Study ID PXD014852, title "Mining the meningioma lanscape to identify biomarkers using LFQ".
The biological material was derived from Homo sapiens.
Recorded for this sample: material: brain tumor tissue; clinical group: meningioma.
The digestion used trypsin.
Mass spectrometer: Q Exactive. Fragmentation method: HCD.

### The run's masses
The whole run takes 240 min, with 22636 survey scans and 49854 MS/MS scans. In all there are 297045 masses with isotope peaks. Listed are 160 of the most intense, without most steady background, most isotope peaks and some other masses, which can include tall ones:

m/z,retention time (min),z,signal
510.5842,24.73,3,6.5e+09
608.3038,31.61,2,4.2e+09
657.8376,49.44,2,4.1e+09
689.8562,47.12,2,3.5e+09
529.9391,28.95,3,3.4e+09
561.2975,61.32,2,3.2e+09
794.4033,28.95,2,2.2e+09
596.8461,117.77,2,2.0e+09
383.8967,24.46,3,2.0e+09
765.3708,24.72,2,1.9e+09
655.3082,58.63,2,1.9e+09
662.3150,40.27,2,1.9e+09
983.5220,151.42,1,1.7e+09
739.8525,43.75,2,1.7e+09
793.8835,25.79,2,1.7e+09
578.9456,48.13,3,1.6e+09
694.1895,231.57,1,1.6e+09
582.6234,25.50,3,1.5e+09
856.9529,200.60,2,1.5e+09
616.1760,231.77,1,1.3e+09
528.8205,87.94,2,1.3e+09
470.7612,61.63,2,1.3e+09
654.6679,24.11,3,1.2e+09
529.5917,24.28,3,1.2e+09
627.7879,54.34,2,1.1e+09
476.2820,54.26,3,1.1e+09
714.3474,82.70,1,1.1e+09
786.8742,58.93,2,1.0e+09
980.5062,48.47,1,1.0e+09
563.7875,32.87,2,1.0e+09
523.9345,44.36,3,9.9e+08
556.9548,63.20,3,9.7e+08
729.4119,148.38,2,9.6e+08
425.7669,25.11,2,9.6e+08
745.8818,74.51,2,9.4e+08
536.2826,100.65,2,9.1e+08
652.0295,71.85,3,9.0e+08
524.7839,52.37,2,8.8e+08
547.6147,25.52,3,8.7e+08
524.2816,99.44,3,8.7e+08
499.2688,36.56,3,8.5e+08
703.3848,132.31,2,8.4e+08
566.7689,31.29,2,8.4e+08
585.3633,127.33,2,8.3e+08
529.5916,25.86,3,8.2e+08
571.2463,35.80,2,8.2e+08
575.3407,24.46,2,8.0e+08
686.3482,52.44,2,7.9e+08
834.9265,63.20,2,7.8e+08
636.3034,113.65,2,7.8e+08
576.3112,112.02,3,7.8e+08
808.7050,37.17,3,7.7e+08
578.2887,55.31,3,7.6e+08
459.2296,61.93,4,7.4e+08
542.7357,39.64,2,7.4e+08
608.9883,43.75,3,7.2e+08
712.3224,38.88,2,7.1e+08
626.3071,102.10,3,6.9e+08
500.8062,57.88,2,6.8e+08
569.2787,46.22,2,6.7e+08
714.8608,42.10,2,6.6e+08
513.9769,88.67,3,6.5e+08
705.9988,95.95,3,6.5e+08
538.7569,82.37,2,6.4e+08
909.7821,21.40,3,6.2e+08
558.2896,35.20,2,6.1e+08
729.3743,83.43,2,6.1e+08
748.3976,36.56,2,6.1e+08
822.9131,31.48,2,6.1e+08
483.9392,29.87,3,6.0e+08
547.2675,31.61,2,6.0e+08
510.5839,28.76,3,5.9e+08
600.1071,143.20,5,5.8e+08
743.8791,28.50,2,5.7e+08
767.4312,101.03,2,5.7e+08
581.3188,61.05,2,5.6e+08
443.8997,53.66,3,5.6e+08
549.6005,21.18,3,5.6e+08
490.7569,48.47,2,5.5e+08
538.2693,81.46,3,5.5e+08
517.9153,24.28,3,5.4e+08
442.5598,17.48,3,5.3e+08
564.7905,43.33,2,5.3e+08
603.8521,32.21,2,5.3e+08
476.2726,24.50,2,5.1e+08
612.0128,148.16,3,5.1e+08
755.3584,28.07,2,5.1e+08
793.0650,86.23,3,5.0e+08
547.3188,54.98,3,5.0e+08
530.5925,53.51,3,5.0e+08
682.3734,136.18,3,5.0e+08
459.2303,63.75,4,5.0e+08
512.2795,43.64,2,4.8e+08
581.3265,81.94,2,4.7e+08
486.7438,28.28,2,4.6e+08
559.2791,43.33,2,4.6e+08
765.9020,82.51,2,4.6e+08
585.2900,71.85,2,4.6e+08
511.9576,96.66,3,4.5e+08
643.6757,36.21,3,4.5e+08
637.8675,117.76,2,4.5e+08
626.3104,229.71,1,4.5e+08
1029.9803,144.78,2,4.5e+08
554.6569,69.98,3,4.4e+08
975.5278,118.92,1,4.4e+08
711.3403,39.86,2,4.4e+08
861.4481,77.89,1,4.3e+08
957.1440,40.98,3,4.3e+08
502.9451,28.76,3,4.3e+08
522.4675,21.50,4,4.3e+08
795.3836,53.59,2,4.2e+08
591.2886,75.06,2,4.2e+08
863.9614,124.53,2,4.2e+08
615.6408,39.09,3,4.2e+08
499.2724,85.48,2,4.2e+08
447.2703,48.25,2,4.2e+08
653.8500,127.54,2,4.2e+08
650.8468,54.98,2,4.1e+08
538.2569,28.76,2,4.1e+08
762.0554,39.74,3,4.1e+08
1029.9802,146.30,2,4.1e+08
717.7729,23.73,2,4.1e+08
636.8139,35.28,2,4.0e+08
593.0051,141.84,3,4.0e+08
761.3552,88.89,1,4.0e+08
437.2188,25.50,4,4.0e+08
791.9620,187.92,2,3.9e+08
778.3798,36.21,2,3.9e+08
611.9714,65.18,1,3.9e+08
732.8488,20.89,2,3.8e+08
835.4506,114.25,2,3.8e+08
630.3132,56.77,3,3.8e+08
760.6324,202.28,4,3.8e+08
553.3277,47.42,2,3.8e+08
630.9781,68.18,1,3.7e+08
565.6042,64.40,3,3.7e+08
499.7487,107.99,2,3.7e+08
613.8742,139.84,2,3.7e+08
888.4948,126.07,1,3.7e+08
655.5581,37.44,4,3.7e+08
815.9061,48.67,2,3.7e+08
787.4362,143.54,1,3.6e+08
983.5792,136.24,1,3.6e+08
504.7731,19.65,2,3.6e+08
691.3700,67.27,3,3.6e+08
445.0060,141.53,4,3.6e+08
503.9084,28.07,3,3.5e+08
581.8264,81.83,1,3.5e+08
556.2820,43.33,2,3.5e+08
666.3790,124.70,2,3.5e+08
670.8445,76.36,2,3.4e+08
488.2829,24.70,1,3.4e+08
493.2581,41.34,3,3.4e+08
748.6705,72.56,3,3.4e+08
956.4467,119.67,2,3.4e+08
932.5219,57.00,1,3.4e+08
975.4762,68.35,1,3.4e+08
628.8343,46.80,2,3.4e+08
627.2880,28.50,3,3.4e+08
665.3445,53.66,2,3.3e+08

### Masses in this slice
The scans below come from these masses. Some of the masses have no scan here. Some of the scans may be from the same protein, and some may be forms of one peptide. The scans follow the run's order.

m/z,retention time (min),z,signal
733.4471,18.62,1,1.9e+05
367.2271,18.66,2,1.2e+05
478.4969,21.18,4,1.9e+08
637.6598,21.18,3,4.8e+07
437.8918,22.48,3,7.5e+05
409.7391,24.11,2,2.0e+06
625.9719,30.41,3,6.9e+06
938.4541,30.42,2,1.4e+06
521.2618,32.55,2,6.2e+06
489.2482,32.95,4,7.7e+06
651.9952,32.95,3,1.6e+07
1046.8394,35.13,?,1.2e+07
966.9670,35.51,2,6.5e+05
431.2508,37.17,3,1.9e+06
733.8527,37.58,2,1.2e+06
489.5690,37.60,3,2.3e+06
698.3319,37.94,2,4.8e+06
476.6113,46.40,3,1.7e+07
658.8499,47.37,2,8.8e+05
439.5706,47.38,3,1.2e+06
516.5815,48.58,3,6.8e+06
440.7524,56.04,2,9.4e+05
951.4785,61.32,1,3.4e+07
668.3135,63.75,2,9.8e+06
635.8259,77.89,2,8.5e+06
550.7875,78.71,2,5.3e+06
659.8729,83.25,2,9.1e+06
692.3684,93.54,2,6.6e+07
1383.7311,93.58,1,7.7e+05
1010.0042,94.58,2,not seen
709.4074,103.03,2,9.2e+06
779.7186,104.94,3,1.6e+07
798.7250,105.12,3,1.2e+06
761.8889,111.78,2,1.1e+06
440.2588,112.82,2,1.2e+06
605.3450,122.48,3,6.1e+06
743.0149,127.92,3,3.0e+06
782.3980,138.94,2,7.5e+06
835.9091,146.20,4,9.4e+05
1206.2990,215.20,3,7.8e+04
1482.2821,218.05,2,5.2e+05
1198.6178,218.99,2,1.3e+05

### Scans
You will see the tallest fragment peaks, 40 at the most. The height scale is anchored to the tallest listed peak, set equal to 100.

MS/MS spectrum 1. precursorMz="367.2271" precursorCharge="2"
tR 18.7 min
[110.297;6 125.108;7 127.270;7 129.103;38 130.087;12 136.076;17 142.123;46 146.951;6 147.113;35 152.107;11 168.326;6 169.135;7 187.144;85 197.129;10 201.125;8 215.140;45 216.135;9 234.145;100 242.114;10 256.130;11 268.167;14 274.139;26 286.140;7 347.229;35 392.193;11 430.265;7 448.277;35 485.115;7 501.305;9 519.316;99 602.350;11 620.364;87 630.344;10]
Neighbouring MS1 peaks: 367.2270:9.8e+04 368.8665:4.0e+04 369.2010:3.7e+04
Assigned peaks: y(1) +K at 147.113; y(2) +S at 234.145; y(3) +L at 347.229; y(4) +T at 448.277; y(5) +A at 519.316; y(6) +T at 620.364; b(2) +LT at 215.140; y(1)-18 at 129.103; y(1)-17 at 130.087; y(2)-18 at 216.135; y(4)-18 at 430.265; y(5)-18 at 501.305; y(6)-18 at 602.350; b(2)-18 at 197.129; b(3)-18 at 268.167; a(2) at 187.144; int LS at 201.125; int TAT-18 at 256.130; int TAT at 274.139
Proposed peptide: LTATLSK (prob. 99%)
Source protein: Immunoglobulin heavy constant alpha 1 (IGHA1, P01876)

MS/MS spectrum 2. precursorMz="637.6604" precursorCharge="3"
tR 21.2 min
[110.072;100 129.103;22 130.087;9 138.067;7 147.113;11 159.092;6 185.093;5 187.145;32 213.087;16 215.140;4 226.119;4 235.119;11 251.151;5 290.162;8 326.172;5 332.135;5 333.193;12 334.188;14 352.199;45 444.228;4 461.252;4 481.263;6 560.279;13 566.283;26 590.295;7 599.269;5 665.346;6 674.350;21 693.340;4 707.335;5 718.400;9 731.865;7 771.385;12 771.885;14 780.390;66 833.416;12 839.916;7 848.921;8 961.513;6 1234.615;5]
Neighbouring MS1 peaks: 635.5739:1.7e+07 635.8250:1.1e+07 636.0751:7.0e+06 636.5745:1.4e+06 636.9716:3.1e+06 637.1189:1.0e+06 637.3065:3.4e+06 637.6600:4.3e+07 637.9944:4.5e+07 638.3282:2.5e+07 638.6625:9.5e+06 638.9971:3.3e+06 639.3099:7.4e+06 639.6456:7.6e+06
Assigned peaks: y(1) +K at 147.113; y(2) +W at 333.193; y(3) +Q at 461.252; y(4) +E at 590.295; y(6) +DK at 833.416; y(7) +K at 961.513; y(7)^2+ at 481.263; y(10) +GTD at 1234.615; y(11)^2+ +L at 674.350; y(12)^2+ +D at 731.865; y(13)^2+ +P at 780.390; y(14)^2+ +H at 848.921; y(14)^3+ at 566.283; b(2) +TL at 215.140; b(3) +H at 352.199; y(1)-18 at 129.103; y(1)-17 at 130.087; y(3)-17 at 444.228; y(11)-18^2+ at 665.346; y(13)-18^2+ at 771.385; y(13)-17^2+ at 771.885; y(14)-18^2+ at 839.916; b(3)-18 at 334.188; a(2) at 187.145; int PD-28 at 185.093; int PD at 213.087; int HP at 235.119; int LH at 251.151; int PDL at 326.172; int PDLGTD at 599.269; immonium H at 110.072; immonium W at 159.092
Proposed peptide: TLHPDLGTDKDKEQWK (prob. 99%)
Source protein: L-lactate dehydrogenase A chain (LDHA, P00338)

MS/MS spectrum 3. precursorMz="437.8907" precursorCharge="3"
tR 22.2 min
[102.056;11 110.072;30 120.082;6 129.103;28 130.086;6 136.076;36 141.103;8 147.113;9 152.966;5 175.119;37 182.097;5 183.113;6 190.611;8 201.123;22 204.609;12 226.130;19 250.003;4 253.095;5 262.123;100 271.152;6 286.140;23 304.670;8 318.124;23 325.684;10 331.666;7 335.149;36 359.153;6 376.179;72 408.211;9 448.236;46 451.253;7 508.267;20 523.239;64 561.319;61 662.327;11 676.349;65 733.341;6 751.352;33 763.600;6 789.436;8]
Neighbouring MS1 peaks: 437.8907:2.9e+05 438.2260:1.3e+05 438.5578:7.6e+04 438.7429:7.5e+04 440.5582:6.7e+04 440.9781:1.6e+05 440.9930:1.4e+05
Assigned peaks: y(1) +R at 175.119; y(2) +C[Carbamidomethyl] at 335.149; y(3) +I at 448.236; y(4) +L at 561.319; y(5) +D at 676.349; y(6) +L at 789.436; b(2) +NR at 271.152; b(3) +H at 408.211; b(3)^2+ at 204.609; b(4) +D at 523.239; b(4)^2+ at 262.123; b(6) +LD at 751.352; b(6)^2+ at 376.179; y(2)-17 at 318.124; b(6)-18 at 733.341; int HD at 253.095; immonium H at 110.072
Proposed peptide: NRHDLDLIC[Carbamidomethyl]R (prob. 99%)
Source protein: Serine/threonine-protein phosphatase PP1-beta catalytic subunit (PPP1CB, P62140)

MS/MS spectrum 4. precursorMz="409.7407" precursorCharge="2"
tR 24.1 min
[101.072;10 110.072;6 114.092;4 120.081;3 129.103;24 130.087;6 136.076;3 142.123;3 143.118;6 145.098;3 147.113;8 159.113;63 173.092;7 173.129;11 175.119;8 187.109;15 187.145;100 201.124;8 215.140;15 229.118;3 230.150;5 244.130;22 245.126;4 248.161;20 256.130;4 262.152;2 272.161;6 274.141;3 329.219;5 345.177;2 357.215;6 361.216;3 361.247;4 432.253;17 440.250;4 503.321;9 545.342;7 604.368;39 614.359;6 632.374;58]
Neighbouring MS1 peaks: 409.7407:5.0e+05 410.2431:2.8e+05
Assigned peaks: y(1) +R at 175.119; y(2) +S at 262.152; y(4) +AV at 432.253; y(5) +L at 545.342; y(6) +S at 632.374; b(2) +SV at 187.109; b(3) +S at 274.141; y(2)-17 at 245.126; y(6)-18 at 614.359; b(3)-18 at 256.130; b(5)-18 at 440.250; a(2) at 159.113; int SLA at 272.161
Proposed peptide: SVSLAVSR (prob. 99%)
Source protein: AP-2 complex subunit alpha-2 (AP2A2, O94973)

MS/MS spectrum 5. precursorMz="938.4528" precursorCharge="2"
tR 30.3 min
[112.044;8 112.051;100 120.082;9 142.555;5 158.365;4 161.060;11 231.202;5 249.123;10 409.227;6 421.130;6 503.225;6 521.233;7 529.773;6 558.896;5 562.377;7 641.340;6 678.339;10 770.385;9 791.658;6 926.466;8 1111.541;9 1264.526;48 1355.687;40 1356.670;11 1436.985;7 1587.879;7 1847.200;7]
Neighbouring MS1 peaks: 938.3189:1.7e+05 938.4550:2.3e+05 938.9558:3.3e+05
Assigned peaks: y(6) at 641.340; y(7) +E at 770.385; y(9) +GV at 926.466; y(11) +GQ at 1111.541; y(13) +PF at 1355.687; y(13)^2+ at 678.339; b(2) +FT at 249.123; b(5) +GSQ at 521.233; b(5)-18 at 503.225; immonium F at 120.082
Proposed peptide: FTGSQPFGQGVEHATANK (prob. 90%)
Source protein: Thrombospondin-1 (THBS1, P07996)

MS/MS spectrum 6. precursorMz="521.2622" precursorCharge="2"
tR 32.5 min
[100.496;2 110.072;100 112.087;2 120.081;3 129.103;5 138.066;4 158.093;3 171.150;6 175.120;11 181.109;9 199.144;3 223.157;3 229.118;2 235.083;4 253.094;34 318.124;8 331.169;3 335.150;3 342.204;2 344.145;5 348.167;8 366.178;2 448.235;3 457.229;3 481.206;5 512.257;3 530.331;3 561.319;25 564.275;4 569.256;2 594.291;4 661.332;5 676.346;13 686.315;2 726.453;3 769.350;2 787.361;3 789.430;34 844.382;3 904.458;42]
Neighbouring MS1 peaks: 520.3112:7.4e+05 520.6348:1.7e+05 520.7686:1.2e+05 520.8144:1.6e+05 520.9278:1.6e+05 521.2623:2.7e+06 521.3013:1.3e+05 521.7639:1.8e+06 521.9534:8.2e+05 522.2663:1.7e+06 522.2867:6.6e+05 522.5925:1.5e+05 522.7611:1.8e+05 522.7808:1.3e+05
Relative to scan 3, the neutral mass is about 270.14 Da lighter. Recurring here: scan 3's y(1), y(2), y(3), y(4), y(5) and y(6). Shifted by that mass: that scan's b(4) to 253.094 (b(2) here), b(6) to 481.206 (b(4) here).
Assigned peaks: y(1) +R at 175.120; y(2) +C[Carbamidomethyl] at 335.150; y(3) +I at 448.235; y(4) +L at 561.319; y(5) +D at 676.346; y(6) +L at 789.430; y(7) +D at 904.458; b(2) +HD at 253.094; b(3) +L at 366.178; b(4) +D at 481.206; b(5) +L at 594.291; y(1)-17 at 158.093; y(2)-17 at 318.124; b(2)-18 at 235.083; b(3)-18 at 348.167; parent-18^2+ at 512.257; int DL at 229.118; int LDL at 342.204; int DLD at 344.145; int DLDL at 457.229; immonium H at 110.072; immonium R-17 at 112.087
Proposed peptide: HDLDLIC[Carbamidomethyl]R (prob. 99%)
Source protein: Serine/threonine-protein phosphatase PP1-beta catalytic subunit (PPP1CB, P62140) (or a close relative)

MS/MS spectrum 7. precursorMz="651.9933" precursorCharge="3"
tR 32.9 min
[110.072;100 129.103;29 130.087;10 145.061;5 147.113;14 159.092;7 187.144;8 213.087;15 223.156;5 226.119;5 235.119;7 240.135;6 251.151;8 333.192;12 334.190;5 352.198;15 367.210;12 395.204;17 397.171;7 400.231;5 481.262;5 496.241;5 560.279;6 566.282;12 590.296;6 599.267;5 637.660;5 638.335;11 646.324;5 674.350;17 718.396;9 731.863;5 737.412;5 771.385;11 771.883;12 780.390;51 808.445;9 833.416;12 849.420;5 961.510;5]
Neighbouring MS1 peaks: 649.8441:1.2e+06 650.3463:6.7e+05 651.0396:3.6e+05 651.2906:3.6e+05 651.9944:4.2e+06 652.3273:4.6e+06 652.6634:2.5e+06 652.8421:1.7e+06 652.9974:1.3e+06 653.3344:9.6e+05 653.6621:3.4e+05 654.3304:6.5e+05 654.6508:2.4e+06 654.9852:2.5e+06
Against scan 2, this peptide measures about 43.00 Da heavier. The peaks in common include scan 2's y(4), y(6), y(7), y(7)^2+, y(11)^2+, y(12)^2+, y(13)^2+ and y(14)^3+. Shifted by that mass: scan 2's b(3) to 395.204.
Assigned peaks: y(1) +K at 147.113; y(2) +W at 333.192; y(4) +EQ at 590.296; y(5) +K at 718.396; y(6) +D at 833.416; y(7) +K at 961.510; y(7)^2+ at 481.262; y(11)^2+ at 674.350; y(12)^2+ +D at 731.863; y(13)^2+ +P at 780.390; y(14)^3+ +H at 566.282; b(1) +[Carbamyl]-T at 145.061; b(3) +LH at 395.204; y(1)-18 at 129.103; y(1)-17 at 130.087; y(13)-18^2+ at 771.385; y(13)-17^2+ at 771.883; b(2)-18 at 240.135; a(3) at 367.210; parent-17^3+ at 646.324; int PD at 213.087; int LH-28 at 223.156; int HP at 235.119; int LH at 251.151; int PDLGTD at 599.267; immonium H at 110.072; immonium W at 159.092
Proposed peptide: [Carbamyl]-TLHPDLGTDKDKEQWK (prob. 90%)
Source protein: L-lactate dehydrogenase A chain (LDHA, P00338)

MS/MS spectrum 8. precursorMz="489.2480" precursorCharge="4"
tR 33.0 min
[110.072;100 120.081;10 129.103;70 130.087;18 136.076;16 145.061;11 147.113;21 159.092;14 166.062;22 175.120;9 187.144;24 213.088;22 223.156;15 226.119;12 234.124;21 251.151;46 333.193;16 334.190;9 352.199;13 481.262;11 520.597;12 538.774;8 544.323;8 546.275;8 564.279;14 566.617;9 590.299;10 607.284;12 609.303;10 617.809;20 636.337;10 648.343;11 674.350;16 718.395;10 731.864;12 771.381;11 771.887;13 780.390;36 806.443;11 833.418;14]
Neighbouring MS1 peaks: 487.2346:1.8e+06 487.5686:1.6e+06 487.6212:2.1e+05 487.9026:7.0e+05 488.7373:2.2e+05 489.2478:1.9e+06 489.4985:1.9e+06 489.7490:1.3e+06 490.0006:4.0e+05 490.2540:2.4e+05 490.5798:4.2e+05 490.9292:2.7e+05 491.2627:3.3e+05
Same neutral mass as scan 7, at another charge and at about the same time. Recurring here: scan 7's y(2), y(4), y(5), y(6), y(7)^2+, y(11)^2+, y(12)^2+ and y(13)^2+.
Assigned peaks: y(1) +K at 147.113; y(2) +W at 333.193; y(4) +EQ at 590.299; y(5) +K at 718.395; y(6) +D at 833.418; y(7)^2+ +K at 481.262; y(8)^2+ +D at 538.774; y(10)^2+ +GT at 617.809; y(11)^2+ +L at 674.350; y(12)^2+ +D at 731.864; y(13)^2+ +P at 780.390; y(13)^3+ at 520.597; b(1) +[Carbamyl]-T at 145.061; b(5) at 607.284; y(1)-18 at 129.103; y(1)-17 at 130.087; y(13)-18^2+ at 771.381; int PD at 213.088; int LH-28 at 223.156; int LH at 251.151; immonium H at 110.072; immonium W at 159.092; y(13)-18^2+ 13C at 771.887
Proposed peptide: [Carbamyl]-TLHPDLGTDKDKEQWK (prob. 85%)
Source protein: L-lactate dehydrogenase A chain (LDHA, P00338)

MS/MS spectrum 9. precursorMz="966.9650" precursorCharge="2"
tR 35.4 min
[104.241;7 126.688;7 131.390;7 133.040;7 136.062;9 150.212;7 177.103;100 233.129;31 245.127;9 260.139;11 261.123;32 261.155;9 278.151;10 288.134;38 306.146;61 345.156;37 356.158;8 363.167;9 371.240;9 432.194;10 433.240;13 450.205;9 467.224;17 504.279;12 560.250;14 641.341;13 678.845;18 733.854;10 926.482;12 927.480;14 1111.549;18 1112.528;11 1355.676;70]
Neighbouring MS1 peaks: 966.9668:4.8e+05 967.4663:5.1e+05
Compared with scan 5, this peptide measures about 57.02 Da heavier. Recurring here: scan 5's y(6), y(9), y(11) and y(13). Moved by the same mass: scan 5's b(2) to 306.146.
Assigned peaks: y(2) +NK at 261.155; y(4) +TA at 433.240; y(5) +A at 504.279; y(6) +H at 641.341; y(9) +GVE at 926.482; y(11) +GQ at 1111.549; y(13) +PF at 1355.676; b(2) +[Carbamidomethyl]-FT at 306.146; b(3) +G at 363.167; b(4) +S at 450.205; y(14)-17^2+ at 733.854; b(2)-18 at 288.134; b(3)-18 at 345.156; b(4)-18 at 432.194; b(5)-18 at 560.250; a(1) at 177.103; a(2) at 278.151
Proposed peptide: [Carbamidomethyl]-FTGSQPFGQGVEHATANK (prob. 70%)
Source protein: Thrombospondin-1 (THBS1, P07996), if the peptide is right

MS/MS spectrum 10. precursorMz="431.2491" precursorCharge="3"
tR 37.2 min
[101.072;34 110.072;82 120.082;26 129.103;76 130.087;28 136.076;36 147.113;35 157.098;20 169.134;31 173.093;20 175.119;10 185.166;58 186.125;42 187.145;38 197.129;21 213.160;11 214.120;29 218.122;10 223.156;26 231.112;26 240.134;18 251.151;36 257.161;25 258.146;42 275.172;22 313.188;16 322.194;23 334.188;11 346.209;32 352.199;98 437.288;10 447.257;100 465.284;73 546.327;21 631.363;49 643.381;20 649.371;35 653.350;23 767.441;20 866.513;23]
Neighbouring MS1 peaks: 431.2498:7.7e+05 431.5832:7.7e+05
Assigned peaks: y(1) +K at 147.113; y(2) +Q at 275.172; y(3) +A at 346.209; y(4) +T at 447.257; y(5) +V at 546.327; y(6) +P at 643.381; y(6)^2+ at 322.194; b(3) +TIH at 352.199; b(4) +L at 465.284; b(6) +PS at 649.371; y(1)-18 at 129.103; y(1)-17 at 130.087; y(2)-18 at 257.161; y(2)-17 at 258.146; y(6)-18^2+ at 313.188; b(2)-18 at 197.129; b(3)-18 at 334.188; b(6)-18 at 631.363; a(2) at 187.145; a(4) at 437.288; int TA at 173.093; int IH-28 at 223.156; int IH at 251.151; immonium Q at 101.072; immonium H at 110.072
Proposed peptide: TIHLPSPVTAQK (prob. 99%)
Source protein: Elongation factor 2 (EEF2, P13639)

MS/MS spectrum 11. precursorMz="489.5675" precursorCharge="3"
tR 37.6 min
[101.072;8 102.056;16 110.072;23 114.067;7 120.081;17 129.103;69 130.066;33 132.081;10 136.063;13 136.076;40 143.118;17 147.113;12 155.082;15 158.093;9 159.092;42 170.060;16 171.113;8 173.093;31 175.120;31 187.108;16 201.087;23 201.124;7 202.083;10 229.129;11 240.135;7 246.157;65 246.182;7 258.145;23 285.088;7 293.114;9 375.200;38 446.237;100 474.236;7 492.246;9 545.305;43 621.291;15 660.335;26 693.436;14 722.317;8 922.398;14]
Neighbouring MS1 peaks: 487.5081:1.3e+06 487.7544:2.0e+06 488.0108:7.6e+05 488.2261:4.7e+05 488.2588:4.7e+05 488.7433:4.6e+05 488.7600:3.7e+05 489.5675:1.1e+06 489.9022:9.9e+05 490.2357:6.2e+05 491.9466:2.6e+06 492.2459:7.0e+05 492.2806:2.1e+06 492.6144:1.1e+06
Assigned peaks: y(1) +R at 175.120; y(2) +A at 246.157; y(3) +E at 375.200; y(4) +A at 446.237; y(5) +V at 545.305; y(6) +D at 660.335; b(2) +AE at 201.087; b(4) +KY at 492.246; b(5) +E at 621.291; b(7) +WD at 922.398; y(1)-17 at 158.093; y(2)-17 at 229.129; b(4)-18 at 474.236; a(2) at 173.093; int VA-28 at 143.118; int VA at 171.113; int EK-18 at 240.135; int EK at 258.145; int YE at 293.114; immonium E at 102.056; immonium Y at 136.076; immonium W at 159.092
Proposed peptide: AEKYEWDVAEAR (prob. 99%)
Source protein: Elongation factor 2 (EEF2, P13639)

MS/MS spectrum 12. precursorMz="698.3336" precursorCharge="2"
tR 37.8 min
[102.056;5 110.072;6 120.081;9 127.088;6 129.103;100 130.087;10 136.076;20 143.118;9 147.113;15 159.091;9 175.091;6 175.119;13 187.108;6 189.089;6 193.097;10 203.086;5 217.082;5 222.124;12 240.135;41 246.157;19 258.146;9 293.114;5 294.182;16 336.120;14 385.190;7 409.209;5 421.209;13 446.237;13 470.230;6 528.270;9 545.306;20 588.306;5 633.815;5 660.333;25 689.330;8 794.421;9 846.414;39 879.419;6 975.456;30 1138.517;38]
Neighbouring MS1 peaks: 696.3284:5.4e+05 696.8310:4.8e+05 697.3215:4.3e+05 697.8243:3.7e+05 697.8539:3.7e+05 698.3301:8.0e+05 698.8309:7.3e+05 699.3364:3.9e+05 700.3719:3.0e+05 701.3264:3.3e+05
Compared with scan 11, this peptide measures about 71.03 Da lighter. Shared peaks include that scan's y(1), y(2), y(4), y(5) and y(6). Moved by the same mass: that scan's b(4) to 421.209 (b(3) here).
Assigned peaks: y(1) +R at 175.119; y(2) +A at 246.157; y(4) +AE at 446.237; y(5) +V at 545.306; y(6) +D at 660.333; y(7) +W at 846.414; y(8) +E at 975.456; y(9) +Y at 1138.517; y(10)^2+ +K at 633.815; b(2) +EK at 258.146; b(3) +Y at 421.209; b(2)-18 at 240.135; a(1) at 102.056; parent-18^2+ at 689.330; int YE at 293.114; immonium Y at 136.076; immonium W at 159.091
Proposed peptide: EKYEWDVAEAR (prob. 99%)
Source protein: Elongation factor 2 (EEF2, P13639)

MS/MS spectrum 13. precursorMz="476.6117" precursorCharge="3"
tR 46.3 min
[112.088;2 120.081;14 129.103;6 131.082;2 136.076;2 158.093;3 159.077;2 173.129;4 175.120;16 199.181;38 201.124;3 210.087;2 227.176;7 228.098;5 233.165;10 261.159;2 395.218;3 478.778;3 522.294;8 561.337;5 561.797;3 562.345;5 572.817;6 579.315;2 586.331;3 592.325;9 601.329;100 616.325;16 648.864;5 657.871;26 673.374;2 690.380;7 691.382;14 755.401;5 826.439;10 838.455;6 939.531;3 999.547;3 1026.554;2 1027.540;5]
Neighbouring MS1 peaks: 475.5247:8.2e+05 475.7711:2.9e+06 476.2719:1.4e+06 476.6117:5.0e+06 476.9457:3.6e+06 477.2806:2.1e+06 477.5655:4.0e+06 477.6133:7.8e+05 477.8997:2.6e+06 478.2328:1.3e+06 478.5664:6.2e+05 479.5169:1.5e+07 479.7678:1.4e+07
Assigned peaks: y(1) +R at 175.120; y(5) at 616.325; y(8)^2+ +LAR at 478.778; y(9)^2+ +S at 522.294; y(10)^2+ +T at 572.817; y(11)^2+ +G at 601.329; y(12)^2+ +L at 657.871; b(2) +LL at 227.176; y(1)-17 at 158.093; y(6)-17 at 755.401; y(7)-17 at 826.439; y(8)-17 at 939.531; y(9)-17 at 1026.554; y(11)-18^2+ at 592.325; y(12)-18^2+ at 648.864; a(2) at 199.181; int GT-28 at 131.082; int GT at 159.077; int SL-28 at 173.129; int SL at 201.124; immonium R-17 at 112.088
Proposed peptide: LLGTSLARPC[Carbamidomethyl]IAR (prob. 99%)
Source protein: Argininosuccinate synthase (ASS1, P00966)

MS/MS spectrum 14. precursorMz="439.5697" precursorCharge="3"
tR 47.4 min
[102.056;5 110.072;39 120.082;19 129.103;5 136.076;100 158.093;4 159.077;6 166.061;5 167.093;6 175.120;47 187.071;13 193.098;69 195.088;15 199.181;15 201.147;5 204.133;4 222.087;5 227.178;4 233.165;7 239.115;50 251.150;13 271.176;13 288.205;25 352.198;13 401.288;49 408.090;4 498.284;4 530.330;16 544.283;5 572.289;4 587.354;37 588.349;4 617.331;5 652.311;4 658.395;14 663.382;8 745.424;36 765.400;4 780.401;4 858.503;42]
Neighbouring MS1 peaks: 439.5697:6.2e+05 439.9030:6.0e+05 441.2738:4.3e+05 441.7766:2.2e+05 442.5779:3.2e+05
Assigned peaks: y(1) +R at 175.120; y(2) +L at 288.205; y(3) +L at 401.288; y(3)^2+ at 201.147; y(4) +E at 530.330; y(5) +G at 587.354; y(6) +A at 658.395; y(7) +S at 745.424; y(8) +L at 858.503; y(9)^2+ +H at 498.284; b(5) at 572.289; y(1)-17 at 158.093; y(2)-17 at 271.176; a(2) at 193.098; int SA at 159.077; int GE at 187.071; int LL-28 at 199.181; int LL at 227.178; int TH at 239.115; int HL at 251.150; int THL at 352.198; immonium E at 102.056; immonium H at 110.072; immonium Y at 136.076
Proposed peptide: GYTHLSAGELLR (prob. 99%)
Source protein: UMP-CMP kinase (CMPK1, P30085)

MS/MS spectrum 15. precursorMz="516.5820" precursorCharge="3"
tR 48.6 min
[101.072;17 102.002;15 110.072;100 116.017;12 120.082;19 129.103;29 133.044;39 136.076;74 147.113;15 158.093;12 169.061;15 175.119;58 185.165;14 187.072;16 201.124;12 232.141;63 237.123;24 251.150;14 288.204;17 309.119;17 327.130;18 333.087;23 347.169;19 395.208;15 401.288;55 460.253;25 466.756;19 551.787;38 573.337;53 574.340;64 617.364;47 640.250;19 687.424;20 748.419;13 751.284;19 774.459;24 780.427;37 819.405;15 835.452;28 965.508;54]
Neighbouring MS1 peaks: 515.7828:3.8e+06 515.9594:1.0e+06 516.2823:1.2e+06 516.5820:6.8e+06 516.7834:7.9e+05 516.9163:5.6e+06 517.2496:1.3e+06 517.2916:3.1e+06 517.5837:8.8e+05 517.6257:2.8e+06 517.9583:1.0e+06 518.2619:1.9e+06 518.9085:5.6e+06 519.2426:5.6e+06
Assigned peaks: y(1) +R at 175.119; y(2) +L at 288.204; y(3) +L at 401.288; y(5) +TD at 617.364; y(6) +Y at 780.427; y(8) +GQ at 965.508; y(9)^2+ +H at 551.787; b(3) +C[Carbamidomethyl]GD at 333.087; b(6) +IHG at 640.250; y(1)-17 at 158.093; b(7)-17 at 751.284; a(1) at 133.044; int IH at 251.150; immonium Q at 101.072; immonium H at 110.072; immonium Y at 136.076
Proposed peptide: C[Carbamidomethyl]GDIHGQYTDLLR (prob. 99%)
Source protein: Serine/threonine-protein phosphatase PP1-beta catalytic subunit (PPP1CB, P62140)

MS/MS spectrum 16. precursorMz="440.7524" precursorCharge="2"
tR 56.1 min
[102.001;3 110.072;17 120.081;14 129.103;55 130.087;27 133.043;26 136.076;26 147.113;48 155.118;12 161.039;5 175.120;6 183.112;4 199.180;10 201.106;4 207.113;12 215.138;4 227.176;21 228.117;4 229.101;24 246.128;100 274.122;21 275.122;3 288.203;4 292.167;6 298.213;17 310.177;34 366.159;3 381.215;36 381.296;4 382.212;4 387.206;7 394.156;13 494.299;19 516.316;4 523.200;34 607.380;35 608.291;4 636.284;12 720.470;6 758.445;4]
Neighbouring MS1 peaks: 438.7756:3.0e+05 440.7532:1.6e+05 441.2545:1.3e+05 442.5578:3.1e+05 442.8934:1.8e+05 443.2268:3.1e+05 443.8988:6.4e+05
Assigned peaks: y(1) +K at 147.113; y(2) +Y at 310.177; y(3) +A at 381.215; y(4) +L at 494.299; y(5) +L at 607.380; y(6) +L at 720.470; b(2) +C[Carbamidomethyl]L at 274.122; b(3) +L at 387.206; y(1)-18 at 129.103; y(1)-17 at 130.087; y(2)-18 at 292.167; a(1) at 133.043; a(2) at 246.128; int LL-28 at 199.180; int LL at 227.176; int LLA at 298.213; immonium Y at 136.076
Proposed peptide: C[Carbamidomethyl]LLLAYK (prob. 99%)
Source protein: Serine/threonine-protein phosphatase PP1-beta catalytic subunit (PPP1CB, P62140) (or a close relative)

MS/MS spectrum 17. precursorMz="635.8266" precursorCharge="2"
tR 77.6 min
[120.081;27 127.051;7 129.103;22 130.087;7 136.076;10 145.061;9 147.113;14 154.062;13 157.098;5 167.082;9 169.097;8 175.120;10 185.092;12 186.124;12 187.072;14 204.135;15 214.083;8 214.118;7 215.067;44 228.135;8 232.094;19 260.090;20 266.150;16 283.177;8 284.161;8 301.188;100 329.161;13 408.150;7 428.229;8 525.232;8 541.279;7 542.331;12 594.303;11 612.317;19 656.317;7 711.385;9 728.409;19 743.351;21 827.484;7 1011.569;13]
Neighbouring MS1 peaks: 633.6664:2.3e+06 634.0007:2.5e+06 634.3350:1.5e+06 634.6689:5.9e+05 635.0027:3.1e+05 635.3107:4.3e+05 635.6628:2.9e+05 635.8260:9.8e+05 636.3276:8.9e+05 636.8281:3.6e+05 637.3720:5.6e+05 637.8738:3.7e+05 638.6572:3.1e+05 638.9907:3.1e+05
Assigned peaks: y(1) +K at 147.113; y(2) +G at 204.135; y(3) +P at 301.188; y(6) +AAV at 542.331; y(7) +W at 728.409; y(8) +V at 827.484; y(10) +PS at 1011.569; b(2) +[Carbamidomethyl]-DS at 260.090; y(1)-18 at 129.103; y(1)-17 at 130.087; y(2)-18 at 186.124; y(3)-18 at 283.177; y(3)-17 at 284.161; y(7)-17 at 711.385; b(5)-18 at 525.232; a(1) at 145.061; a(2) at 232.094; int SP-28 at 157.098; int SP-18 at 167.082; int SP at 185.092; int WAA at 329.161; int VWAA at 428.229; int PSVWA at 541.279; int PSVWAA at 612.317
Proposed peptide: [Carbamidomethyl]-DSPSVWAAVPGK (prob. 70%)
Source protein: Profilin-1 (PFN1, P07737), if the peptide is right

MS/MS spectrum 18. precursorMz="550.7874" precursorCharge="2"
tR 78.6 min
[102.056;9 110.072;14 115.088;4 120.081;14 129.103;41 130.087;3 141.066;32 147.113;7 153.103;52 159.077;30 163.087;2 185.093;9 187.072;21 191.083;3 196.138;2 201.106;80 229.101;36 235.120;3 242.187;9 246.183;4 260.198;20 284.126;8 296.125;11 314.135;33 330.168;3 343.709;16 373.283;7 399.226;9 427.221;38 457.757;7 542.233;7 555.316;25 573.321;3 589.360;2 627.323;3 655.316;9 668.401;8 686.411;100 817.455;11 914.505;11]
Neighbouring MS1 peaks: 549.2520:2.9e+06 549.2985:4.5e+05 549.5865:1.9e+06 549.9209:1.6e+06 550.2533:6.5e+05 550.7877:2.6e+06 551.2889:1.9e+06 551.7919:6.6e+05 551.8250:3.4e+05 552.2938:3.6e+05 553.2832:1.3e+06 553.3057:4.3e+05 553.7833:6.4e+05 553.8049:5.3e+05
Assigned peaks: y(2) +KL at 260.198; y(3) +L at 373.283; y(5) +SE at 589.360; y(6) +P at 686.411; y(6)^2+ at 343.709; y(7) +M at 817.455; y(8) +P at 914.505; y(8)^2+ at 457.757; b(2) +GE at 187.072; b(3) +P at 284.126; y(2)-18 at 242.187; y(6)-18 at 668.401; a(2) at 159.077; int PSE-18 at 296.125; int PSE at 314.135; int SEL at 330.168; int PSEL at 427.221; int PMPSE at 542.233; int PSELK at 555.316; int PMPSEL at 655.316; immonium E at 102.056
Proposed peptide: GEPMPSELKL (prob. 99%)
Source protein: Glyoxylate reductase/hydroxypyruvate reductase (GRHPR, Q9UBQ7)

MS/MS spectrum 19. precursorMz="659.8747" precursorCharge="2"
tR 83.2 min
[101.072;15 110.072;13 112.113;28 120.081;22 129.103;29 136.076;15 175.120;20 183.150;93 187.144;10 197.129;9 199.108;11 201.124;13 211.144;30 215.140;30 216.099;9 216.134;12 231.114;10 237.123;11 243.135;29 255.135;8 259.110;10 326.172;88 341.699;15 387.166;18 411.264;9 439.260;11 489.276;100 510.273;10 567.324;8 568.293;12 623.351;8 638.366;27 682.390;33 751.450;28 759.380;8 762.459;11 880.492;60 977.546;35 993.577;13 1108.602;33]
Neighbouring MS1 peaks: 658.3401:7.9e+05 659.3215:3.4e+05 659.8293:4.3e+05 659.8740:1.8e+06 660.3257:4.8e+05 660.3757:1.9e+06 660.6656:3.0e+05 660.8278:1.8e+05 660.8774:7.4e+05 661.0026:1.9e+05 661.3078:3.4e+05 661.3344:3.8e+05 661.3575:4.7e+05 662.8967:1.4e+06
Assigned peaks: y(1) +R at 175.120; y(6) at 682.390; y(6)^2+ at 341.699; y(8) +PT at 880.492; y(9) +P at 977.546; y(9)^2+ at 489.276; b(2) +EL at 243.135; b(4) +VP at 439.260; y(5)-18 at 567.324; a(2) at 215.140; a(4) at 411.264
Proposed peptide: ELVPPTPAEIPR (prob. 80%)
Source protein: ATP synthase F(0) complex subunit g, mitochondrial (ATP5MG, O75964) (or a close relative), if the peptide is right

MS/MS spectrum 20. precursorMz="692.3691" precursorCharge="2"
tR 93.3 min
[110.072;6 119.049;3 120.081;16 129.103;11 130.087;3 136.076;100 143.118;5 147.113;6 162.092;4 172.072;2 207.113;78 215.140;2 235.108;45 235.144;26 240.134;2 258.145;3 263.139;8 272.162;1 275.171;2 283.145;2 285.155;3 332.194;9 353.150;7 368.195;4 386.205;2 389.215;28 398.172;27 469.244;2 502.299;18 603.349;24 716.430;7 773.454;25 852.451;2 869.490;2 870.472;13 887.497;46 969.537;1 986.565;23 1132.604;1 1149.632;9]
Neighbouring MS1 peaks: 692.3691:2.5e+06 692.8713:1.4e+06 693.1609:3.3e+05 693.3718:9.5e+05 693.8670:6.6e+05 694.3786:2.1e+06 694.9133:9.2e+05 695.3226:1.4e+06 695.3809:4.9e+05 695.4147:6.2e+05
Assigned peaks: y(1) +K at 147.113; y(2) +Q at 275.171; y(3) +G at 332.194; y(4) +G at 389.215; y(5) +L at 502.299; y(6) +T at 603.349; y(7) +L at 716.430; y(8) +G at 773.454; y(9) +N at 887.497; y(10) +V at 986.565; y(11) +Y at 1149.632; b(2) +SF at 235.108; b(3) +Y at 398.172; y(1)-18 at 129.103; y(1)-17 at 130.087; y(2)-17 at 258.145; y(9)-18 at 869.490; y(9)-17 at 870.472; y(10)-17 at 969.537; y(11)-17 at 1132.604; a(2) at 207.113; int NG at 172.072; int LT at 215.140; int YV-28 at 235.144; int YV at 263.139; int GLT at 272.162; int NGL at 285.155; int NGLT at 386.205; immonium F at 120.081; immonium Y at 136.076
Proposed peptide: SFYVNGLTLGGQK (prob. 99%)
Source protein: Profilin-1 (PFN1, P07737)

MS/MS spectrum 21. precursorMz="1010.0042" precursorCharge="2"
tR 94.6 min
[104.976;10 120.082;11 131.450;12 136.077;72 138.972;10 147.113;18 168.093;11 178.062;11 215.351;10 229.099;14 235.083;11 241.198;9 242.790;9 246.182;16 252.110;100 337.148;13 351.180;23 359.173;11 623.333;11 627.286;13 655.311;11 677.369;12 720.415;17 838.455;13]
Assigned peaks: y(1) +K at 147.113; y(2) +V at 246.182; y(6) at 720.415; b(2) +[Carbamidomethyl]-GH at 252.110; b(3) +V at 351.180; b(5) +FE at 627.286; y(12)-18^2+ at 623.333; immonium F at 120.082
Proposed peptide: [Carbamidomethyl]-GHVFEESQVAGTPMFVVK (prob. 25%); alternatively GH[Carbamidomethyl]VFEESQVAGTPMFVVK (prob. 10%)
The peaks do not settle the modification site.
Source protein: Elongation factor 2 (EEF2, P13639), if the peptide is right

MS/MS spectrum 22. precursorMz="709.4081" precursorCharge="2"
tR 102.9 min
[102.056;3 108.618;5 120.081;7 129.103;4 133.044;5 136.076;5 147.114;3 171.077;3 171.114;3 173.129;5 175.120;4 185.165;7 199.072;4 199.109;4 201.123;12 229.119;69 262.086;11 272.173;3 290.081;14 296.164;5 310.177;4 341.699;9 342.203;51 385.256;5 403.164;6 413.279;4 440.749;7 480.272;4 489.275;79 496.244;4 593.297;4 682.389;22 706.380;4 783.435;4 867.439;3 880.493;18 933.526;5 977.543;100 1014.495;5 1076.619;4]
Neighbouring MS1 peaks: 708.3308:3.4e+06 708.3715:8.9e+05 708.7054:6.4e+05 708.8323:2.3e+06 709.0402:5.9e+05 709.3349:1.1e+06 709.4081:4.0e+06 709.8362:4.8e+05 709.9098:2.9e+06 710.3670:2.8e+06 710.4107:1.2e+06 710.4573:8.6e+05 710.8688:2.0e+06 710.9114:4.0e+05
Assigned peaks: y(1) +R at 175.120; y(2) +P at 272.173; y(3) +I at 385.256; y(6) +PAE at 682.389; y(6)^2+ at 341.699; y(7) +T at 783.435; y(8) +P at 880.493; y(8)^2+ at 440.749; y(9) +P at 977.543; y(9)^2+ at 489.275; y(10) +V at 1076.619; b(2) +VE at 229.119; b(3) +L at 342.203; y(9)-18^2+ at 480.272; a(2) at 201.123; int PT-28 at 171.114; int PT at 199.109; int PPT at 296.164; int PTPAE at 496.244; int PPTPAE at 593.297; immonium E at 102.056
Proposed peptide: VELVPPTPAEIPR (prob. 99%)
Source protein: ATP synthase F(0) complex subunit g, mitochondrial (ATP5MG, O75964) (or a close relative)

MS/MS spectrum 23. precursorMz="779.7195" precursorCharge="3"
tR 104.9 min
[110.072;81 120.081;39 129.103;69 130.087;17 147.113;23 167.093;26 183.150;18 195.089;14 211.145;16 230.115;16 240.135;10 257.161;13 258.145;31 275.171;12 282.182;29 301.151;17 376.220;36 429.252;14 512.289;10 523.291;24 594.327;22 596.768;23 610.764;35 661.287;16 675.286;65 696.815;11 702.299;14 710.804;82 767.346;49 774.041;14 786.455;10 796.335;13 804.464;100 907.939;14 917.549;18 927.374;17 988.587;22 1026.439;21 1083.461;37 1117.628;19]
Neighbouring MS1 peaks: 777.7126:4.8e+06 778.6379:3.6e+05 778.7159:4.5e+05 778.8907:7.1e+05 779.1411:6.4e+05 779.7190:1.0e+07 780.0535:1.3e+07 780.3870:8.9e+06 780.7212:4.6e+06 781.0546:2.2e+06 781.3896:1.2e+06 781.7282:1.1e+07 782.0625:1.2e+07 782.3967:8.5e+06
Assigned peaks: y(1) +K at 147.113; y(2) +Q at 275.171; y(3) +T at 376.220; y(4) +F at 523.291; y(5) +A at 594.327; y(7) +PL at 804.464; y(8) +L at 917.549; y(9) +A at 988.587; y(10) +E at 1117.628; b(3) +KGD at 301.151; b(7) at 796.335; b(8) +M at 927.374; b(9) +V at 1026.439; b(10) +G at 1083.461; b(11)^2+ +H at 610.764; b(12)^2+ +E at 675.286; b(13)^2+ +A at 710.804; b(14)^2+ +L at 767.346; b(17)^2+ +PLA at 907.939; y(1)-18 at 129.103; y(1)-17 at 130.087; y(2)-18 at 257.161; y(2)-17 at 258.145; y(7)-18 at 786.455; parent-17^3+ at 774.041; int GH-28 at 167.093; int LP-28 at 183.150; int GH at 195.089; int LP at 211.145; int TQ at 230.115; int ALP at 282.182; int PLAF at 429.252; immonium H at 110.072; immonium F at 120.081
Proposed peptide: KGDTFSC[Carbamidomethyl]MVGHEALPLAFTQK (prob. 99%)
Source protein: Immunoglobulin heavy constant alpha 1 (IGHA1, P01876)

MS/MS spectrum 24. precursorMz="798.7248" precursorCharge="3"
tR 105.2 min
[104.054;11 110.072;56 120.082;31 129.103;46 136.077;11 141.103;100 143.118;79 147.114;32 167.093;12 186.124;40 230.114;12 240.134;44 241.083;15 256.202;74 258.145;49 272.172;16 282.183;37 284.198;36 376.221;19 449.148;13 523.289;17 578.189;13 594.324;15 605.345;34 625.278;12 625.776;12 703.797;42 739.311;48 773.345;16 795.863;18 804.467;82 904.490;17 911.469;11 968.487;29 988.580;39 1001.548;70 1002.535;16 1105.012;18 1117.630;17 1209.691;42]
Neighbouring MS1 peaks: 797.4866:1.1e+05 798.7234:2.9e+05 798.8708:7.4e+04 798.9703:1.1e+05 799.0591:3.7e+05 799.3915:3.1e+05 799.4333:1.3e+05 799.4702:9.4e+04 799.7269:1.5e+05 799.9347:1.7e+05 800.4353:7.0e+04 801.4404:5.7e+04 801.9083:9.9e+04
Compared with scan 23, this peptide measures about 57.02 Da heavier. Recurring here: that scan's y(1), y(3), y(4), y(5), y(7), y(9) and y(10). Shifted by that mass, divided by the ion's charge: that scan's b(12)^2+ to 703.797, b(13)^2+ to 739.311, b(14)^2+ to 795.863.
Assigned peaks: y(1) +K at 147.114; y(3) +TQ at 376.221; y(4) +F at 523.289; y(5) +A at 594.324; y(7) +PL at 804.467; y(9) +AL at 988.580; y(10) +E at 1117.630; y(17)^2+ at 968.487; y(20)^2+ +GDT at 1105.012; b(1) +[Carbamidomethyl]-K at 186.124; b(4)^2+ +GDT at 230.114; b(12)^2+ at 703.797; b(13)^2+ +A at 739.311; b(14)^2+ +L at 795.863; y(1)-18 at 129.103; y(2)-17 at 258.145; int ALP at 282.183; immonium M at 104.054; immonium H at 110.072; immonium F at 120.082
Proposed peptide: [Carbamidomethyl]-KGDTFSC[Carbamidomethyl]MVGHEALPLAFTQK (prob. 60%); alternatively K[Carbamidomethyl]GDTFSC[Carbamidomethyl]MVGHEALPLAFTQK (prob. 5%)
The peaks do not settle the modification site.
Source protein: Immunoglobulin heavy constant alpha 1 (IGHA1, P01876), if the peptide is right

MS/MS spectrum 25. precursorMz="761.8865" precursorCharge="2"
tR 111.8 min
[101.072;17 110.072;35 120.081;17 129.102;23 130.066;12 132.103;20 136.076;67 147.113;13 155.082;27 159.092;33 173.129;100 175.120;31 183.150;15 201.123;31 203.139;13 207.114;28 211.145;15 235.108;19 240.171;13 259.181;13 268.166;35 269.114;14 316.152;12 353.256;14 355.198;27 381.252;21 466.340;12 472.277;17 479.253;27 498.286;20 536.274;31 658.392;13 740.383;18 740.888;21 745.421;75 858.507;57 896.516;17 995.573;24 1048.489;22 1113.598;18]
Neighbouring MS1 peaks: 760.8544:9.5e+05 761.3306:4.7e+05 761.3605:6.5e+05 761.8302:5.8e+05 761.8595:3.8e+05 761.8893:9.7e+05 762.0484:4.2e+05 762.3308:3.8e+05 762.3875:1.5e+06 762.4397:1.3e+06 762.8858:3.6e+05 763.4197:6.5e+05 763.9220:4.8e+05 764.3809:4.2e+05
Assigned peaks: y(1) +R at 175.120; y(6) at 658.392; y(7) +S at 745.421; y(8) +L at 858.507; y(9) +H at 995.573; y(9)^2+ at 498.286; immonium H at 110.072; immonium Y at 136.076
Proposed peptide: [Carbamyl]-YGYTHLSAGELLR (prob. 35%)
Source protein: UMP-CMP kinase (CMPK1, P30085), if the peptide is right

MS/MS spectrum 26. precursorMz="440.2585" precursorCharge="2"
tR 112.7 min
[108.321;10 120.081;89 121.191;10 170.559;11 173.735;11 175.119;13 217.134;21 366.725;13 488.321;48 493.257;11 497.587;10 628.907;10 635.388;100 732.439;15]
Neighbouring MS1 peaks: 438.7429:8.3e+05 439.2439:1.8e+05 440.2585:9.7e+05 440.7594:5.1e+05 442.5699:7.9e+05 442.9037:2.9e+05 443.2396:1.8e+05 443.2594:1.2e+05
Assigned peaks: y(1) +R at 175.119; y(4) +LSI at 488.321; y(5) +F at 635.388; y(6) +P at 732.439; y(6)^2+ at 366.725; a(2) at 217.134; immonium F at 120.081
Proposed peptide: FPFLSIR (prob. 99%)
Source protein: Adenylate kinase 9 (AK9, Q5TCS8)

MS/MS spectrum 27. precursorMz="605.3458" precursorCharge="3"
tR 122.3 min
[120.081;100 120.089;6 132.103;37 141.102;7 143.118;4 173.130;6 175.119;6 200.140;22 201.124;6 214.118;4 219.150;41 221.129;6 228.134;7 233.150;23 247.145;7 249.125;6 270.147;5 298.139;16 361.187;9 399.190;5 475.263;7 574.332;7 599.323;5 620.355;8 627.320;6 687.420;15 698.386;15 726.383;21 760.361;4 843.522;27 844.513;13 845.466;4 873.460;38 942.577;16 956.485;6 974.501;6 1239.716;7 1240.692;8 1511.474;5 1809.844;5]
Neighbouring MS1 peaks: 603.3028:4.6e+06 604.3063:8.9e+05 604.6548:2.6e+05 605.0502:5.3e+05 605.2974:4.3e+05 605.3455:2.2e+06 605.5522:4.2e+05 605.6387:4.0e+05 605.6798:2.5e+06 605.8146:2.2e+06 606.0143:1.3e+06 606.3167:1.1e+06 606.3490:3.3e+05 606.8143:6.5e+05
Assigned peaks: y(1) +R at 175.119; y(4) +GKD at 475.263; y(5) +V at 574.332; y(6) +L at 687.420; y(9) +VGV at 942.577; y(12) +PAE at 1239.716; y(12)^2+ at 620.355; b(2) +FV at 247.145; b(3) +N at 361.187; b(12) at 1240.692; b(7)-17 at 726.383; a(2) at 219.150; int NI-28 at 200.140; int VN at 214.118; int NI at 228.134; int TPA at 270.147; int PAE at 298.139; int TPAE at 399.190; immonium F at 120.081
Proposed peptide: FVNITPAEVGVLVGKDR (prob. 99%)
Source protein: Profilin-1 (PFN1, P07737)

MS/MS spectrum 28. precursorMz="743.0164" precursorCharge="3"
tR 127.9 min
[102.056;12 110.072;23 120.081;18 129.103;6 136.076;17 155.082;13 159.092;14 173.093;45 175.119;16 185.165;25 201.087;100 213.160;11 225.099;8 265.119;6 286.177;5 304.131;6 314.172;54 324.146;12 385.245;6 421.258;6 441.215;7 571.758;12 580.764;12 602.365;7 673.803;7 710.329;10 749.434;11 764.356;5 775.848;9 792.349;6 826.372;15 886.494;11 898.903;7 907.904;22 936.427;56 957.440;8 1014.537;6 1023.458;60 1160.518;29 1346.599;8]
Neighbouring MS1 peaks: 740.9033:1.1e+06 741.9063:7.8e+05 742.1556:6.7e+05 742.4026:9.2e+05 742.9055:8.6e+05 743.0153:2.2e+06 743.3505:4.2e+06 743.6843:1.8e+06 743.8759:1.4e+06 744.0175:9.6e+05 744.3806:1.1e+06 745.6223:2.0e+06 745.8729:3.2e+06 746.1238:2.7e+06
Assigned peaks: y(1) +R at 175.119; y(3) +FV at 421.258; y(5) +C[Carbamidomethyl]E at 710.329; y(7) +PE at 936.427; y(8) +S at 1023.458; y(9) +H at 1160.518; y(9)^2+ at 580.764; y(10) +W at 1346.599; y(10)^2+ at 673.803; y(12)^2+ +GF at 775.848; y(13)^2+ +T at 826.372; y(14)^2+ +Y at 907.904; y(15)^2+ +V at 957.440; b(2) +AE at 201.087; b(3) +L at 314.172; y(9)-18^2+ at 571.758; y(14)-18^2+ at 898.903; a(2) at 173.093; a(3) at 286.177; int LV-28 at 185.165; int LV at 213.160; int HS at 225.099; int YT at 265.119; int WH at 324.146; immonium E at 102.056; immonium H at 110.072; immonium F at 120.081; immonium Y at 136.076; immonium W at 159.092
Proposed peptide: AELVYTGFWHSPEC[Carbamidomethyl]EFVR (prob. 99%)
Source protein: Argininosuccinate synthase (ASS1, P00966)

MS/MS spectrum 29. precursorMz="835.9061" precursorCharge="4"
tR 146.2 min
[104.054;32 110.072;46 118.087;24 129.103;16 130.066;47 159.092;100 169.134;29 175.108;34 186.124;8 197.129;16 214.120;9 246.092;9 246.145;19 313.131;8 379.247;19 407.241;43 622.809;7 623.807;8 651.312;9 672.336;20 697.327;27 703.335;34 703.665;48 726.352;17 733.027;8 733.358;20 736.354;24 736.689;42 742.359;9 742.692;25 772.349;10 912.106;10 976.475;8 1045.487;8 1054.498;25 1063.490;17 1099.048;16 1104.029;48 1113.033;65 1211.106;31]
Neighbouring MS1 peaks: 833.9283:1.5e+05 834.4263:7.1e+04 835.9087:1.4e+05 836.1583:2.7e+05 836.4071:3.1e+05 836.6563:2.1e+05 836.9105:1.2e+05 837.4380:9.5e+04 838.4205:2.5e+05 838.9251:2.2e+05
Assigned peaks: y(1) +V at 118.087; y(2) +G at 175.108; y(3) +A at 246.145; b(4) at 407.241; b(11)^2+ at 622.809; b(12)^2+ +V at 672.336; b(18)^2+ at 976.475; b(18)^3+ at 651.312; b(20)^2+ +SS at 1063.490; b(21)^2+ +V at 1113.033; b(21)^3+ at 742.359; b(23)^2+ +PV at 1211.106; b(20)-18^2+ at 1054.498; b(21)-18^2+ at 1104.029; a(4) at 379.247; int VP-28 at 169.134; int NV-28 at 186.124; int VP at 197.129; int NV at 214.120; int MN at 246.092; immonium M at 104.054; immonium H at 110.072; immonium W at 159.092
Proposed peptide: LGVHPLSC[Carbamidomethyl]HGWVLGEHGDSSVPVWSGMNVAGV (prob. 90%)
Source protein: L-lactate dehydrogenase A chain (LDHA, P00338)

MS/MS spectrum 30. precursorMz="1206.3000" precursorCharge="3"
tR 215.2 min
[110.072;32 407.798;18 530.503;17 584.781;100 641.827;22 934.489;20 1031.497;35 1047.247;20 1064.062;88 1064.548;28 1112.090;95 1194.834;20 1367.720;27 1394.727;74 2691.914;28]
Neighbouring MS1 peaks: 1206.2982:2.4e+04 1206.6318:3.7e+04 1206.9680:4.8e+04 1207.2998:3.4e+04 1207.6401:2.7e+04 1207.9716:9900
Assigned peaks: none made
Proposed peptide: not identified

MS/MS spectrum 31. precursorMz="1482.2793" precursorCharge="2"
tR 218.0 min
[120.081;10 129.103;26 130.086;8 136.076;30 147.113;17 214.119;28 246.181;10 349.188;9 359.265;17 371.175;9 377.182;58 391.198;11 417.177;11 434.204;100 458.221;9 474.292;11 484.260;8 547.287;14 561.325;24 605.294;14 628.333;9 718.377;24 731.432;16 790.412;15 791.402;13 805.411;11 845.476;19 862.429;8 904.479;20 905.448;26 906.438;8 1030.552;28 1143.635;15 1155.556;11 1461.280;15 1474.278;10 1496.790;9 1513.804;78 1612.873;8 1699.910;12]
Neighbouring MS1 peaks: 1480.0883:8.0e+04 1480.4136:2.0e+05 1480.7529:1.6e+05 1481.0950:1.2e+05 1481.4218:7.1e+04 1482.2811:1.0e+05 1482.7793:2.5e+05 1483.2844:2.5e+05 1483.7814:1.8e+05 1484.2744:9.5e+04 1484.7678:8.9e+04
Assigned peaks: y(1) +K at 147.113; y(2) +V at 246.181; y(3) +L at 359.265; y(4) +D at 474.292; y(5) +S at 561.325; y(7) +GI at 731.432; y(8) +N at 845.476; y(10) +GQ at 1030.552; y(11) +L at 1143.635; y(14) +PC[Carbamidomethyl]I at 1513.804; y(15) +V at 1612.873; y(16) +S at 1699.910; b(2) +[Carbamyl]-GL at 214.119; b(3) +Y at 377.182; b(4) +G at 434.204; b(5) +I at 547.287; b(7) +KD at 790.412; y(1)-18 at 129.103; y(1)-17 at 130.086; y(14)-17 at 1496.790; a(3) at 349.188; int PC[Carbamidomethyl]I at 371.175; int PC[Carbamidomethyl]IL at 484.260; immonium F at 120.081; immonium Y at 136.076
Proposed peptide: [Carbamyl]-GLYGIKDDVFLSVPC[Carbamidomethyl]ILGQNGISDLVK (prob. 90%)
Source protein: L-lactate dehydrogenase A chain (LDHA, P00338)

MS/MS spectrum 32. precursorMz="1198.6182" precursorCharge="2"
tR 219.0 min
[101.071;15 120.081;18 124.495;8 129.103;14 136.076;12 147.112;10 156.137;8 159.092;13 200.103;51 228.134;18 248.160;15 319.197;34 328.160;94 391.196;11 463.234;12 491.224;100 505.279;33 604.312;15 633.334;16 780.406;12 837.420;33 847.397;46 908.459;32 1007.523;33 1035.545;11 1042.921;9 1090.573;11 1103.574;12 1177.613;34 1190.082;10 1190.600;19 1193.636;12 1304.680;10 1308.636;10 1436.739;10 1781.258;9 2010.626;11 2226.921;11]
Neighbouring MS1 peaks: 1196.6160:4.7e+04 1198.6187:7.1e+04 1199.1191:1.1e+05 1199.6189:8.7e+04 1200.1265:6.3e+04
Assigned peaks: y(1) +K at 147.112; y(2) +T at 248.160; y(3) +A at 319.197; y(4) +W at 505.279; y(5) +Q at 633.334; y(6) +F at 780.406; y(7) +G at 837.420; y(8) +A at 908.459; y(9) +V at 1007.523; y(11) +SV at 1193.636; y(12) +D at 1308.636; y(13) +K at 1436.739; b(2) +[Carbamyl]-GV at 200.103; b(3) +Q at 328.160; b(4) +Y at 491.224; b(5) +L at 604.312; b(7) +NE at 847.397; y(1)-18 at 129.103; y(19)-17^2+ at 1090.573; parent-17^2+ at 1190.082; int VQ at 228.134; int VQY at 391.196; immonium Q at 101.071; immonium F at 120.081; immonium Y at 136.076; immonium W at 159.092
Proposed peptide: [Carbamyl]-GVQYLNEIKDSVVAGFQWATK (prob. 90%)
Source protein: Elongation factor 2 (EEF2, P13639)

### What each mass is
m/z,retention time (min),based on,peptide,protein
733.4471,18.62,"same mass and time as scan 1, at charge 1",LTATLSK,IGHA1
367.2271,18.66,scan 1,LTATLSK,IGHA1
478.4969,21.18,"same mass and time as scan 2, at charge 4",TLHPDLGTDKDKEQWK,LDHA
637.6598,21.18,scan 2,TLHPDLGTDKDKEQWK,LDHA
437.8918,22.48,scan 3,NRHDLDLIC[Carbamidomethyl]R,PPP1CB
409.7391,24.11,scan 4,SVSLAVSR,AP2A2
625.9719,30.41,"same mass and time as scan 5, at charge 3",FTGSQPFGQGVEHATANK,THBS1
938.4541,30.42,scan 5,FTGSQPFGQGVEHATANK,THBS1
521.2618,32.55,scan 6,HDLDLIC[Carbamidomethyl]R,PPP1CB (or a close relative)
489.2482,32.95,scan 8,[Carbamyl]-TLHPDLGTDKDKEQWK,LDHA
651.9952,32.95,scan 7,[Carbamyl]-TLHPDLGTDKDKEQWK,LDHA
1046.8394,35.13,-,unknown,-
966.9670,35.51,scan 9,[Carbamidomethyl]-FTGSQPFGQGVEHATANK (uncertain),"THBS1, if the peptide is right"
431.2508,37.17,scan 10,TIHLPSPVTAQK,EEF2
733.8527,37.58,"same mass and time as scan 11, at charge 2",AEKYEWDVAEAR,EEF2
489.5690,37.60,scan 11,AEKYEWDVAEAR,EEF2
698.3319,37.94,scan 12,EKYEWDVAEAR,EEF2
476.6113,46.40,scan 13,LLGTSLARPC[Carbamidomethyl]IAR,ASS1
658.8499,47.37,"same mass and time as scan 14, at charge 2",GYTHLSAGELLR,CMPK1
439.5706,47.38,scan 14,GYTHLSAGELLR,CMPK1
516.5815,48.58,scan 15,C[Carbamidomethyl]GDIHGQYTDLLR,PPP1CB
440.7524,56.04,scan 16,C[Carbamidomethyl]LLLAYK,PPP1CB (or a close relative)
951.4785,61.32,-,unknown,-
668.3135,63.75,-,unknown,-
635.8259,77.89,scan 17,[Carbamidomethyl]-DSPSVWAAVPGK (uncertain),"PFN1, if the peptide is right"
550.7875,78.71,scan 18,GEPMPSELKL,GRHPR
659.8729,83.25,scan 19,ELVPPTPAEIPR (uncertain),"ATP5MG (or a close relative), if the peptide is right"
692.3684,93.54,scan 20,SFYVNGLTLGGQK,PFN1
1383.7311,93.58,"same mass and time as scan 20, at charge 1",SFYVNGLTLGGQK,PFN1
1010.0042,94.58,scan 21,[Carbamidomethyl]-GHVFEESQVAGTPMFVVK (only a guess),"EEF2, if the peptide is right"
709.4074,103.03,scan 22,VELVPPTPAEIPR,ATP5MG (or a close relative)
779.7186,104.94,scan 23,KGDTFSC[Carbamidomethyl]MVGHEALPLAFTQK,IGHA1
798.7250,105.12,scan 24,[Carbamidomethyl]-KGDTFSC[Carbamidomethyl]MVGHEALPLAFTQK (uncertain),"IGHA1, if the peptide is right"
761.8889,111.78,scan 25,[Carbamyl]-YGYTHLSAGELLR (only a guess),"CMPK1, if the peptide is right"
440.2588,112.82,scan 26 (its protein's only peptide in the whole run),FPFLSIR,AK9 (rests on one peptide)
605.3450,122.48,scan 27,FVNITPAEVGVLVGKDR,PFN1
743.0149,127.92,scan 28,AELVYTGFWHSPEC[Carbamidomethyl]EFVR,ASS1
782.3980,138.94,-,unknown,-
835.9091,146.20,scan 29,LGVHPLSC[Carbamidomethyl]HGWVLGEHGDSSVPVWSGMNVAGV,LDHA
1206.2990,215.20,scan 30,unknown,-
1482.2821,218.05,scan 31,[Carbamyl]-GLYGIKDDVFLSVPC[Carbamidomethyl]ILGQNGISDLVK,LDHA
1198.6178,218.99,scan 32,[Carbamyl]-GVQYLNEIKDSVVAGFQWATK,EEF2

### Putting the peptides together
- Scans 1 and 23: 2 peptides of Immunoglobulin heavy constant alpha 1 (IGHA1, P01876). These scans cover residues 215-221 and 307-327 of its 398 residues. Scan 24 may belong here too.
- Scans 2, 7, 8, 29 and 31: 3 peptides of L-lactate dehydrogenase A chain (LDHA, P00338). These scans cover residues 178-209, 213-228 and 279-305 of its 332 residues.
- Scans 3, 6, 15 and 16: 4 peptides of Serine/threonine-protein phosphatase PP1-beta catalytic subunit (PPP1CB, P62140). These scans cover residues 61-73, 104-110 and 236-245 of its 327 residues. 2 of the peptides could also come from a close relative.
- Scans 10, 11, 12 and 32: 4 peptides of Elongation factor 2 (EEF2, P13639). These scans cover residues 355-366, 636-647 and 668-688 of its 858 residues. Scan 21 may belong here too.
- Scans 13 and 28: 2 peptides of Argininosuccinate synthase (ASS1, P00966). These scans cover residues 88-100 and 318-335 of its 412 residues.
- Scans 20 and 27: 2 peptides of Profilin-1 (PFN1, P07737). These scans cover residues 40-56 and 58-70 of its 140 residues. Scan 17 may belong here too.